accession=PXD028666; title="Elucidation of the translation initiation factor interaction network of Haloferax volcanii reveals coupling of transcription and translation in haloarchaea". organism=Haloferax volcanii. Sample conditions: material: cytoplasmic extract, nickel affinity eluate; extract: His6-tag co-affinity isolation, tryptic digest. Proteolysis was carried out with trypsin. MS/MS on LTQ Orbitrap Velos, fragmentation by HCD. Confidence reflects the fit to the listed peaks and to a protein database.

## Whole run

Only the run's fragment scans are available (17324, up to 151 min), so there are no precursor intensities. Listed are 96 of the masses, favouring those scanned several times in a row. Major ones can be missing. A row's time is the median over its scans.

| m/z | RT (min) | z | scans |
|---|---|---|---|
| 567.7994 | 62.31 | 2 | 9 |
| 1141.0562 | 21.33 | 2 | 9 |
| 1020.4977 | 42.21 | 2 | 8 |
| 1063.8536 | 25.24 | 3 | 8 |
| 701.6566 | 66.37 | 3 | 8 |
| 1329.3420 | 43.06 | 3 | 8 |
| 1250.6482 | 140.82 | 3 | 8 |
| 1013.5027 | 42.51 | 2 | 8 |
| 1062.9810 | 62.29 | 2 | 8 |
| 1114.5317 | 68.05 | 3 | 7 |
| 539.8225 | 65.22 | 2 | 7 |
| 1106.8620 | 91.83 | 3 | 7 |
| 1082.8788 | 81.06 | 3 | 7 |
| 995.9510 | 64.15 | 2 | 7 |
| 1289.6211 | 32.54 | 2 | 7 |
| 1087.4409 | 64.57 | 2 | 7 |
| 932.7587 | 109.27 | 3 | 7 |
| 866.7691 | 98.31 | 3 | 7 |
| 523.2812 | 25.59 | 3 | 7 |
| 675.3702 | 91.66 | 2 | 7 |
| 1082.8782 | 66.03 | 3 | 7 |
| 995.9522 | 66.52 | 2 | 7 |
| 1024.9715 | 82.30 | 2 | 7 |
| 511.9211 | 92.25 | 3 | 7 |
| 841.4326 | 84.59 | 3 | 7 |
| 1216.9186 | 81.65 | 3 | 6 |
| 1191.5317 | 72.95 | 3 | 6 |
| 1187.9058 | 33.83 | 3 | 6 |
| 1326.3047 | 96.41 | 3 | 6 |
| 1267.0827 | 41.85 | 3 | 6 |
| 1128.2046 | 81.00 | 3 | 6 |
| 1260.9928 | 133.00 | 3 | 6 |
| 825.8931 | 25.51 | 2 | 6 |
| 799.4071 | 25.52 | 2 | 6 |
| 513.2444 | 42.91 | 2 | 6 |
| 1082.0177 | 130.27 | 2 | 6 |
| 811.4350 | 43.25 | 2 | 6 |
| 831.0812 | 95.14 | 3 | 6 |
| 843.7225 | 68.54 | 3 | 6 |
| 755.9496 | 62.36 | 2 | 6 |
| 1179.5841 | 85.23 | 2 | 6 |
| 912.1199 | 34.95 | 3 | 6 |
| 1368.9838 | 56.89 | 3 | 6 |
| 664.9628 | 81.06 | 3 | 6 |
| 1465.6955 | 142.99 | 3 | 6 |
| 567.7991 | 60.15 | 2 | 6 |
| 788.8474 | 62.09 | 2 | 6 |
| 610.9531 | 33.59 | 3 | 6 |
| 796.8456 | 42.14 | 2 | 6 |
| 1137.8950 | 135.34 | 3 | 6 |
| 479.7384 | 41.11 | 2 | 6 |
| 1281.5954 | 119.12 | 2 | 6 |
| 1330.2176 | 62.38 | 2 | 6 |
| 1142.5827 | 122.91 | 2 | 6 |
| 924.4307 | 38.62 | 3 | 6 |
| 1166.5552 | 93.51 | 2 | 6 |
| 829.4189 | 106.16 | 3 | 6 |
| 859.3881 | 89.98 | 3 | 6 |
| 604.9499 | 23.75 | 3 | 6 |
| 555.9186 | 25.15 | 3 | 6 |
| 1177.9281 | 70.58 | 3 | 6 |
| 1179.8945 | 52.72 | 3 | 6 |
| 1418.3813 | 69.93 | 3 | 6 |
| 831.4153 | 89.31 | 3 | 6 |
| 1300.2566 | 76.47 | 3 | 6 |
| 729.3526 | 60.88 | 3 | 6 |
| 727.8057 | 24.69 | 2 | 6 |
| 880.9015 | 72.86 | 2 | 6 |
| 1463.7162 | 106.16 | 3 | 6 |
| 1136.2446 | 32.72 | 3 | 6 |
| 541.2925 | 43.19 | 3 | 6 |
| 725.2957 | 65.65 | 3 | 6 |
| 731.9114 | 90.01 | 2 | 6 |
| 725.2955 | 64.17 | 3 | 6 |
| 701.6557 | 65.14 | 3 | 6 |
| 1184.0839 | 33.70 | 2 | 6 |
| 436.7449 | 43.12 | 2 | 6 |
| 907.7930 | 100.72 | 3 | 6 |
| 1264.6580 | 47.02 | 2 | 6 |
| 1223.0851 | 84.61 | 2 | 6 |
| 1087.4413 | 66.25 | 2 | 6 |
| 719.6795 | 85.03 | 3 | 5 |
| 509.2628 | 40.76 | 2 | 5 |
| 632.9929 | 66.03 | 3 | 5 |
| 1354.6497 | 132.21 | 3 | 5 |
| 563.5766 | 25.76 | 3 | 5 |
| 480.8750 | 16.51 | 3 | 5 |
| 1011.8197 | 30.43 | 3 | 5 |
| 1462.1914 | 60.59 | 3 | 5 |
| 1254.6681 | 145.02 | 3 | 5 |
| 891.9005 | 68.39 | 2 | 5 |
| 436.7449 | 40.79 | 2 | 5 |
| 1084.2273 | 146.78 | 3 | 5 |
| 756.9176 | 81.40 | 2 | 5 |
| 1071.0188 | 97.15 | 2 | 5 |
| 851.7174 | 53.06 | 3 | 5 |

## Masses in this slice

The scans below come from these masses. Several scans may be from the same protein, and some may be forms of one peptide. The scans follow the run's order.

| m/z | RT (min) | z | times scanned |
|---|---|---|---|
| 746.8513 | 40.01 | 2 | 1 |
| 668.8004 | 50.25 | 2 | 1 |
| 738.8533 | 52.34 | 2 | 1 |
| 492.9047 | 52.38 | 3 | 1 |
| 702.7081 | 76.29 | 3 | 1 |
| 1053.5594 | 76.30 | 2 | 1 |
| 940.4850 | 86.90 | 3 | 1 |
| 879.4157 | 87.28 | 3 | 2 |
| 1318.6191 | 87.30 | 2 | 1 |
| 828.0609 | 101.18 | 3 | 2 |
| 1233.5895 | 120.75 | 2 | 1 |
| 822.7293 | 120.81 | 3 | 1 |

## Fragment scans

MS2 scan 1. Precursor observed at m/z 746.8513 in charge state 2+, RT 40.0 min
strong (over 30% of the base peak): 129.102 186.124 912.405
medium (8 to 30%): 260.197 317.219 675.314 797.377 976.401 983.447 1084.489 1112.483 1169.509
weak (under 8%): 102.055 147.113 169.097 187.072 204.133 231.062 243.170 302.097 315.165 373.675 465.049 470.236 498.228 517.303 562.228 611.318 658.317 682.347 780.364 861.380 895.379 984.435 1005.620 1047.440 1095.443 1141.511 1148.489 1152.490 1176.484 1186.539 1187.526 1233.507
Assigned peaks: 102.055 = Imm-E | 243.170 = y2-NH3+ | 260.197 = y2+ | 317.219 = y3+ | 373.675 = b6++ | 498.228 = b4-CH4SO+ | 517.303 = y5+ | 562.228 = b4+ | 611.318 = b5-CH4SO+ | 675.314 = b5+ | 797.377 = b7-CH4SO+ | 861.380 = b7+ | 912.405 = b8-CH4SO+ | 976.401 = b8+ | 983.447 = b9-CH4SO+ | 1047.440 = b9+ | 1112.483 = b10-CH4SO+ | 1148.489 = a10+ | 1169.509 = b11-CH4SO+ | 1176.484 = b10+ | 1233.507 = b11+
Likeliest peptide: RM[Oxidation]EELADDAEGKI
Confidence: 99%
Alternative assignments: none
Source protein: Metal-binding protein (FQA18_15175, A0A558G7V1)

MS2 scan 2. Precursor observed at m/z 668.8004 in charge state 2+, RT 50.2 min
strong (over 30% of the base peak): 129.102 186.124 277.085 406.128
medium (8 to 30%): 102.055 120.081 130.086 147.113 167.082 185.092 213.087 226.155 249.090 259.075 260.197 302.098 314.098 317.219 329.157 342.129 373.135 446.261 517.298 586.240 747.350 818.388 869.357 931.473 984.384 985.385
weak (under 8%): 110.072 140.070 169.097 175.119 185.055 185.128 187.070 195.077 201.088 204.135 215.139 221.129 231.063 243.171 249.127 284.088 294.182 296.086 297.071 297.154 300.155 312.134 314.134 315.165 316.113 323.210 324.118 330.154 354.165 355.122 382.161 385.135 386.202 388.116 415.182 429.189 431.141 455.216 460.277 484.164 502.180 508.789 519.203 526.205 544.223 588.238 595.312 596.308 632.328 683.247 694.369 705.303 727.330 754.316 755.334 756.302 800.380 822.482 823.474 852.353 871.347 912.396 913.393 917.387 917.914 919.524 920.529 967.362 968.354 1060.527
Relative to scan 1, the neutral mass is about 156.10 Da lighter. Recurring here: that scan's y2+, y3+ and y5+. Shifted by that mass: that scan's b4+ to 406.128 (b3+ here).
Assigned peaks: 102.055 = Imm-E | 213.087 = b2-CH4SO+ | 243.171 = y2-NH3+ | 249.090 = a2+ | 259.075 = b2-H2O+ | 260.197 = y2+ | 277.085 = b2+ | 297.154 = int(EGK-H2O) | 300.155 = int(LAD) | 302.098 = int(ADD) | 315.165 = int(EGK) | 316.113 = int(DAE) | 317.219 = y3+ | 342.129 = b3-CH4SO+ | 373.135 = int(ADDA) | 386.202 = int(AEGK) | 388.116 = b3-H2O+ | 406.128 = b3+ | 415.182 = int(LADD) | 431.141 = int(DDAE) | 446.261 = y4+ | 455.216 = b4-CH4SO+ | 517.298 = y5+ | 632.328 = y6+ | 747.350 = y7+ | 756.302 = b7-CH4SO+ | 800.380 = y8-H2O+ | 818.388 = y8+ | 931.473 = y9+
Likeliest peptide: M[Oxidation]EELADDAEGKI
Confidence: 99%
Alternative assignments: none
Source protein: Metal-binding protein (FQA18_15175, A0A558G7V1)

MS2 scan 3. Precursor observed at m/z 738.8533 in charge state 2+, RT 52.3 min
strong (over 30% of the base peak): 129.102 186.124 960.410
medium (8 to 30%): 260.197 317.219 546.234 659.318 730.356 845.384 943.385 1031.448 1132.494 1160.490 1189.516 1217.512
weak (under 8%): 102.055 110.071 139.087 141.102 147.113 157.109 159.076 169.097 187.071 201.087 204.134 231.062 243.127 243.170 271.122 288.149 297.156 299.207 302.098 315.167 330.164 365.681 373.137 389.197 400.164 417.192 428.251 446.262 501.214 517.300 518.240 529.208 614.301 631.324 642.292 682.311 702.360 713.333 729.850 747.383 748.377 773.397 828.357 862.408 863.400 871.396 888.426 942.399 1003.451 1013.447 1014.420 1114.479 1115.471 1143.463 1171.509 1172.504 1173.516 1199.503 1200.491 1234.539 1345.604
Relative to scan 1, the neutral mass is about 16.00 Da lighter. Shared peaks include that scan's y2+, y3+ and y5+. Shifted by that mass, divided by the ion's charge: scan 1's b4+ to 546.234, b5+ to 659.318, b6++ to 365.681, b7+ to 845.384, b8+ to 960.410.
Assigned peaks: 102.055 = Imm-E | 159.076 = int(AD-CO) | 186.124 = int(GK) | 187.071 = int(AD) | 201.087 = int(AE) | 231.062 = int(DD) | 243.170 = y2-NH3+ | 260.197 = y2+ | 271.122 = b2-NH3+ | 288.149 = b2+ | 297.156 = int(EGK-H2O) | 299.207 = y3-H2O+ | 302.098 = int(ADD) | 315.167 = int(EGK) | 317.219 = y3+ | 365.681 = b6++ | 373.137 = int(ADDA) | 389.197 = a3+ | 400.164 = b3-NH3+ | 417.192 = b3+ | 428.251 = y4-H2O+ | 446.262 = y4+ | 517.300 = y5+ | 518.240 = a4+ | 529.208 = b4-NH3+ | 546.234 = b4+ | 631.324 = a5+ | 642.292 = b5-NH3+ | 659.318 = b5+ | 702.360 = a6+ | 713.333 = b6-NH3+ | 729.850 = parent-H2O++ | 730.356 = b6+ | 828.357 = b7-NH3+ | 845.384 = b7+ | 942.399 = b8-H2O+ | 943.385 = b8-NH3+ | 960.410 = b8+ | 1003.451 = a9+ | 1014.420 = b9-NH3+ | 1031.448 = b9+ | 1132.494 = a10+ | 1143.463 = b10-NH3+ | 1160.490 = b10+ | 1189.516 = a11+ | 1199.503 = b11-H2O+ | 1200.491 = b11-NH3+ | 1217.512 = b11+ | 1345.604 = b12+
Likeliest peptide: RMEELADDAEGKI
Confidence: 99%
Alternative assignments: none
Source protein: Metal-binding protein (FQA18_15175, A0A558G7V1)

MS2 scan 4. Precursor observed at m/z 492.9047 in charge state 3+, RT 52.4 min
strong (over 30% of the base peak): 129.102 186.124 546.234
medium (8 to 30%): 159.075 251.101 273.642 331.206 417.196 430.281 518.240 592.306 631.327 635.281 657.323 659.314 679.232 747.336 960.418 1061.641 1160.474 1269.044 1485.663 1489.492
Same neutral mass as scan 3, at another charge and at about the same time. Recurring here: that scan's b3+, b4+, b5+, b8+ and b10+.
Assigned peaks: 417.196 = b3+ | 518.240 = a4+ | 546.234 = b4+ | 631.327 = a5+ | 659.314 = b5+ | 960.418 = b8+ | 1160.474 = b10+
Likeliest peptide: RMEELADDAEGKI
Confidence: 90%
Alternative assignments: none
Source protein: Metal-binding protein (FQA18_15175, A0A558G7V1)

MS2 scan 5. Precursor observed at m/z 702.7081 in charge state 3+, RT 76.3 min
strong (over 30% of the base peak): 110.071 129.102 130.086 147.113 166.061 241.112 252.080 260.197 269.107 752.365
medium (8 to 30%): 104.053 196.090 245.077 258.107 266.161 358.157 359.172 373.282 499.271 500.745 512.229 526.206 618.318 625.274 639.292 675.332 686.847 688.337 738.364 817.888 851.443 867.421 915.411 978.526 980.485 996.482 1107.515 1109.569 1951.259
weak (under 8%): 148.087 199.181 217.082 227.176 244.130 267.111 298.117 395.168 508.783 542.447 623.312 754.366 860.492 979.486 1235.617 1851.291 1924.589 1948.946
Assigned peaks: 104.053 = Imm-M | 110.071 = Imm-H | 129.102 = y1-H2O+ | 130.086 = y1-NH3+ | 147.113 = y1+ | 199.181 = int(LL-CO) | 217.082 = int(DE-CO) | 227.176 = int(LL) | 241.112 = a2+ | 244.130 = int(KD) | 245.077 = int(DE) | 258.107 = int(EQ) | 260.197 = y2+ | 266.161 = int(HK) | 267.111 = int(HE) | 269.107 = b2+ | 359.172 = int(QMV) | 373.282 = y3+ | 395.168 = int(HEQ) | 512.229 = b4+ | 526.206 = int(HEQM) | 688.337 = b11++ | 752.365 = b12++ | 817.888 = b13++ | 860.492 = y7+ | 867.421 = b14++ | 996.482 = b8+ | 1109.569 = b9+
Likeliest peptide: MHKDELLELHEQMVIIK
Confidence: 99%
Alternative assignments: none
Source protein: Metal-binding protein (FQA18_15175, A0A558G7V1)

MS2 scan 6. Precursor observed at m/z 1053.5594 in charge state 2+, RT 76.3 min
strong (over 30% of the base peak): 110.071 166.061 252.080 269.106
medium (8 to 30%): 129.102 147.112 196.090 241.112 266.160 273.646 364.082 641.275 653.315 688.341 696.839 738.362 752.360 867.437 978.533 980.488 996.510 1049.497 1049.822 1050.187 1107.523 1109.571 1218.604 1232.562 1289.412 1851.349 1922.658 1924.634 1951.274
The same neutral mass as scan 5, in a different charge state and at about the same time. Shared peaks include scan 5's b2+, b9+, b11++, b12++ and y1+.
Assigned peaks: 110.071 = Imm-H | 129.102 = y1-H2O+ | 147.112 = y1+ | 241.112 = a2+ | 266.160 = int(HK) | 269.106 = b2+ | 641.275 = b5+ | 688.341 = b11++ | 752.360 = b12++ | 867.437 = b7+ | 980.488 = b16++ | 1109.571 = b9+
Likeliest peptide: MHKDELLELHEQMVIIK
Confidence: 90%
Alternative assignments: none
Source protein: Metal-binding protein (FQA18_15175, A0A558G7V1)

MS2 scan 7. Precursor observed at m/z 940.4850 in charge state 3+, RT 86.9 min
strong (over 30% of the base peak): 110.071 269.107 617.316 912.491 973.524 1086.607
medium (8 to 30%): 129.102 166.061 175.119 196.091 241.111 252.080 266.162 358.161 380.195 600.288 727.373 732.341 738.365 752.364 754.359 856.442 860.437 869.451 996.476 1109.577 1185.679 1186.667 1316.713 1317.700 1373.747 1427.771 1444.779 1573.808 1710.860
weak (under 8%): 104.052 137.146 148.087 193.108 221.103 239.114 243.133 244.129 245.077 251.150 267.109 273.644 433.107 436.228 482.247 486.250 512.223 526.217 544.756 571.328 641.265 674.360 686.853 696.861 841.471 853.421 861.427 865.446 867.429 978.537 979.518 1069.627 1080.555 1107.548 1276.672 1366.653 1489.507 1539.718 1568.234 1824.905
Compared with scan 6, the neutral mass is about 713.33 Da heavier. Recurring here: scan 6's b2+, b5+, b7+, b9+ and b12++. Moved by the same mass: scan 6's y1+ to 860.437 (y7+ here).
Assigned peaks: 104.052 = Imm-M | 110.071 = Imm-H | 175.119 = y1+ | 239.114 = int(HE-CO) | 241.111 = a2+ | 243.133 = int(EL) | 244.129 = int(KD) | 245.077 = int(DE) | 251.150 = int(LH) | 266.162 = int(HK) | 267.109 = int(HE) | 269.107 = b2+ | 358.161 = y6-NH3++ | 380.195 = int(ELH) | 512.223 = b4+ | 600.288 = y5-NH3+ | 617.316 = y5+ | 641.265 = b5+ | 732.341 = y6+ | 752.364 = b12++ | 754.359 = b6+ | 860.437 = y7+ | 867.429 = b7+ | 912.491 = y15++ | 973.524 = y8+ | 996.476 = b8+ | 1086.607 = y9+ | 1109.577 = b9+ | 1185.679 = y10+ | 1316.713 = y11+ | 1427.771 = y12-NH3+ | 1444.779 = y12+ | 1573.808 = y13+ | 1710.860 = y14+
Likeliest peptide: MHKDELLELHEQMVIIKDHFSAR
Confidence: 99%
Alternative assignments: none
Source protein: Metal-binding protein (FQA18_15175, A0A558G7V1)

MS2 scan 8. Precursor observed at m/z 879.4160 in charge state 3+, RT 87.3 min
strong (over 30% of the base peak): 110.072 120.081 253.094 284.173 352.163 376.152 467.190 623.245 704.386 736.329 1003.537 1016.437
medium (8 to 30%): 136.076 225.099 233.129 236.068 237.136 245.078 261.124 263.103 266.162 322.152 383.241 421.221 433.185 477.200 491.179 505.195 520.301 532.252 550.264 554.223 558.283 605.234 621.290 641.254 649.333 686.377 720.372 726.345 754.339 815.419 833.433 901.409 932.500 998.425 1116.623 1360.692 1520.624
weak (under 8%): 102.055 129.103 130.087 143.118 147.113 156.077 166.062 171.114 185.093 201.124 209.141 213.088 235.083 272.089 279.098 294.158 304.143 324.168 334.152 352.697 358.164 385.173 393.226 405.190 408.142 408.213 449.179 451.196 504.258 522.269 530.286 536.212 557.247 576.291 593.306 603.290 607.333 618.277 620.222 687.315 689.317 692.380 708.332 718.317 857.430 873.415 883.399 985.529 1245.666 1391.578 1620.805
Assigned peaks: 102.055 = Imm-E | 110.072 = Imm-H | 120.081 = Imm-F | 129.103 = y1-H2O+ | 130.087 = y1-NH3+ | 136.076 = Imm-Y | 143.118 = int(AV-CO) | 147.113 = y1+ | 171.114 = int(AV) | 185.093 = int(PS) | 201.124 = int(SL) | 209.141 = int(HV-CO) | 213.088 = int(DP) | 225.099 = a2+ | 233.129 = int(PY-CO) | 235.083 = b2-H2O+ | 237.136 = int(HV) | 245.078 = int(DE) | 253.094 = b2+ | 261.124 = int(PY) | 263.103 = int(FD) | 266.162 = y2-H2O+ | 279.098 = int(YD) | 284.173 = y2+ | 304.143 = int(PSH-H2O) | 322.152 = int(PSH) | 324.168 = a3+ | 334.152 = b3-H2O+ | 352.163 = b3+ | 352.697 = y6++ | 358.164 = int(DEL) | 376.152 = int(DPY) | 383.241 = y3+ | 408.142 = int(YDE) | 408.213 = y7-H2O++ | 421.221 = int(PSHV) | 449.179 = b4-H2O+ | 451.196 = int(EPSH) | 467.190 = b4+ | 491.179 = int(DPYD) | 505.195 = int(PYDE) | 520.301 = y4+ | 536.212 = b5-H2O+ | 554.223 = b5+ | 557.247 = b10++ | 558.283 = int(PSHVH) | 607.333 = y5+ | 618.277 = int(PYDEL) | 623.245 = b6-H2O+ | 641.254 = b6+ | 686.377 = y6-H2O+ | 689.317 = int(PYDELA) | 704.386 = y6+ | 726.345 = a7+ | 736.329 = b7-H2O+ | 754.339 = b7+ | 815.419 = y7-H2O+ | 833.433 = y7+ | 873.415 = parent-H2O+++ | 883.399 = b8-H2O+ | 901.409 = b8+ | 932.500 = y8+ | 985.529 = y9-H2O+ | 998.425 = b9-H2O+ | 1003.537 = y9+ | 1016.437 = b9+ | 1116.623 = y10+ | 1245.666 = y11+ | 1360.692 = y12+ | 1391.578 = b12+ | 1520.624 = b13+ | 1620.805 = y14+
Likeliest peptide: DHVDSSLFDPYDELAVEPSHVHK
Confidence: 99%
Alternative assignments: none
Source protein: Metal-binding protein (FQA18_15175, A0A558G7V1)

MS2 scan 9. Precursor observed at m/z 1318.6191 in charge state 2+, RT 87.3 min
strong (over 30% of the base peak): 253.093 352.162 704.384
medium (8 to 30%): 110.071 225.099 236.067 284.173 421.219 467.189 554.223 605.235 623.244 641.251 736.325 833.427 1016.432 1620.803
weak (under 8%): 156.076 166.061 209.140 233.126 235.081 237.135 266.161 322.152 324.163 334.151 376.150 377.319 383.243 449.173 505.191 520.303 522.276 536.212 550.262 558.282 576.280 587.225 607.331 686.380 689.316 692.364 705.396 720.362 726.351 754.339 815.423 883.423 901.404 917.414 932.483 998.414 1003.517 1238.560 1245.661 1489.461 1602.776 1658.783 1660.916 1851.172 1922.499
The same neutral mass as scan 8, in a different charge state and at about the same time. Shared peaks include that scan's y2+, y3+, y4+, y5+, y6+, y7+, y11+ and y14+.
Assigned peaks: 110.071 = Imm-H | 209.140 = int(HV-CO) | 225.099 = a2+ | 235.081 = b2-H2O+ | 237.135 = int(HV) | 253.093 = b2+ | 266.161 = y2-H2O+ | 284.173 = y2+ | 322.152 = int(PSH) | 324.163 = a3+ | 334.151 = b3-H2O+ | 352.162 = b3+ | 376.150 = int(DPY) | 383.243 = y3+ | 421.219 = int(PSHV) | 449.173 = b4-H2O+ | 467.189 = b4+ | 505.191 = int(PYDE) | 520.303 = y4+ | 536.212 = b5-H2O+ | 554.223 = b5+ | 558.282 = int(PSHVH) | 607.331 = y5+ | 623.244 = b6-H2O+ | 641.251 = b6+ | 686.380 = y6-H2O+ | 689.316 = int(PYDELA) | 704.384 = y6+ | 736.325 = b7-H2O+ | 754.339 = b7+ | 815.423 = y7-H2O+ | 833.427 = y7+ | 901.404 = b8+ | 998.414 = b9-H2O+ | 1016.432 = b9+ | 1245.661 = y11+ | 1602.776 = y14-H2O+ | 1620.803 = y14+
Likeliest peptide: DHVDSSLFDPYDELAVEPSHVHK
Confidence: 99%
Alternative assignments: none
Source protein: Metal-binding protein (FQA18_15175, A0A558G7V1)

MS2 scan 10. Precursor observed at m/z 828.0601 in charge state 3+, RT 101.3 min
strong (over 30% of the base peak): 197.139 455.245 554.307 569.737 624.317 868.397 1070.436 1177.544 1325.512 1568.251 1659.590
Assigned peaks: 455.245 = b4+ | 554.307 = b5+ | 624.317 = y6+ | 1070.436 = y10+
Likeliest peptide: HAVFVLGNALATAM[Oxidation]SDDEFSSAGR
Confidence: 60%
Alternative assignments: other - 40%
Source protein: Metal-binding protein (FQA18_15175, A0A558G7V1), if the peptide is right

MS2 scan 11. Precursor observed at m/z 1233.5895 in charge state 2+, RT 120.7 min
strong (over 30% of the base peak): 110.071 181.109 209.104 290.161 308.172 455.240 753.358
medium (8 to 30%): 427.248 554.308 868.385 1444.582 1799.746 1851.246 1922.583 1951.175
Assigned peaks: 110.071 = Imm-H | 181.109 = a2+ | 209.104 = b2+ | 290.161 = b3-H2O+ | 308.172 = b3+ | 427.248 = a4+ | 455.240 = b4+ | 554.308 = b5+ | 753.358 = y7+ | 868.385 = y8+
Likeliest peptide: HAVFVLGNALATAMSDDEFSSAGR
Confidence: 90%
Alternative assignments: none
Source protein: Metal-binding protein (FQA18_15175, A0A558G7V1)

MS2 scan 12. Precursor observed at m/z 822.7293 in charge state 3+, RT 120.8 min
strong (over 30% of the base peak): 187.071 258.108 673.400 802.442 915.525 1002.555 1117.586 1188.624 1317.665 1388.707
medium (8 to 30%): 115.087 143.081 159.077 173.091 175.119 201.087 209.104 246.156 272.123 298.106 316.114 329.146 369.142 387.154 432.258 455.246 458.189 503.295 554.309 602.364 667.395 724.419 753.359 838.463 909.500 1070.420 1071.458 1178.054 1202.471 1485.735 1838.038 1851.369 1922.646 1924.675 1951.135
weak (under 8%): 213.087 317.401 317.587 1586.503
The same neutral mass as scan 11, in a different charge state and at about the same time. Shared peaks include scan 11's b2+, b4+, b5+ and y7+.
Assigned peaks: 175.119 = y1+ | 209.104 = b2+ | 455.246 = b4+ | 554.309 = b5+ | 667.395 = b6+ | 724.419 = b7+ | 753.359 = y7+ | 838.463 = b8+ | 909.500 = b9+
Likeliest peptide: HAVFVLGNALATAMSDDEFSSAGR
Confidence: 90%
Alternative assignments: none
Source protein: Metal-binding protein (FQA18_15175, A0A558G7V1)
Likely also present: DAAAEADSLEAVASVAR [z=2] - 187.071 = b2+ | 246.156 = y2+ | 258.108 = b3+ | 329.146 = b4+ | 432.258 = y4+ | 458.189 = b5+ | 503.295 = y5+ | 602.364 = y6+ | 673.400 = y7+ | 802.442 = y8+ | 915.525 = y9+ | 1117.586 = y11+ | 1188.624 = y12+ | 1317.665 = y13+ | 1388.707 = y14+

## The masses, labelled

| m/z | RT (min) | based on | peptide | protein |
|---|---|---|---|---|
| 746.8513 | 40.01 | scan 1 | RM[Oxidation]EELADDAEGKI | Metal-binding protein (A0A558G7V1) |
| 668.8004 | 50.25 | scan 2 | M[Oxidation]EELADDAEGKI | Metal-binding protein (A0A558G7V1) |
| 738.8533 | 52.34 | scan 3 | RMEELADDAEGKI | Metal-binding protein (A0A558G7V1) |
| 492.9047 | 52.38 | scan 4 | RMEELADDAEGKI | Metal-binding protein (A0A558G7V1) |
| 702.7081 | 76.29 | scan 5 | MHKDELLELHEQMVIIK | Metal-binding protein (A0A558G7V1) |
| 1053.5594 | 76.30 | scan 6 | MHKDELLELHEQMVIIK | Metal-binding protein (A0A558G7V1) |
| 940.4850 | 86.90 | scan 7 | MHKDELLELHEQMVIIKDHFSAR | Metal-binding protein (A0A558G7V1) |
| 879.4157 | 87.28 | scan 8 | DHVDSSLFDPYDELAVEPSHVHK | Metal-binding protein (A0A558G7V1) |
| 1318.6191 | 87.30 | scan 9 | DHVDSSLFDPYDELAVEPSHVHK | Metal-binding protein (A0A558G7V1) |
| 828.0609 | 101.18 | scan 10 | HAVFVLGNALATAM[Oxidation]SDDEFSSAGR (uncertain) | Metal-binding protein (A0A558G7V1), if the peptide is right |
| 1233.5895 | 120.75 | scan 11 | HAVFVLGNALATAMSDDEFSSAGR | Metal-binding protein (A0A558G7V1) |
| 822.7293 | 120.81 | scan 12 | HAVFVLGNALATAMSDDEFSSAGR | Metal-binding protein (A0A558G7V1) |

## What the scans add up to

- Scans 1, 2, 3, 4, 5, 6, 7, 8, 9, 11 and 12: 6 peptides of Metal-binding protein (FQA18_15175, A0A558G7V1). These scans cover residues 1-46, 53-76 and 80-92 of its 92 residues. Scan 10 may belong here too.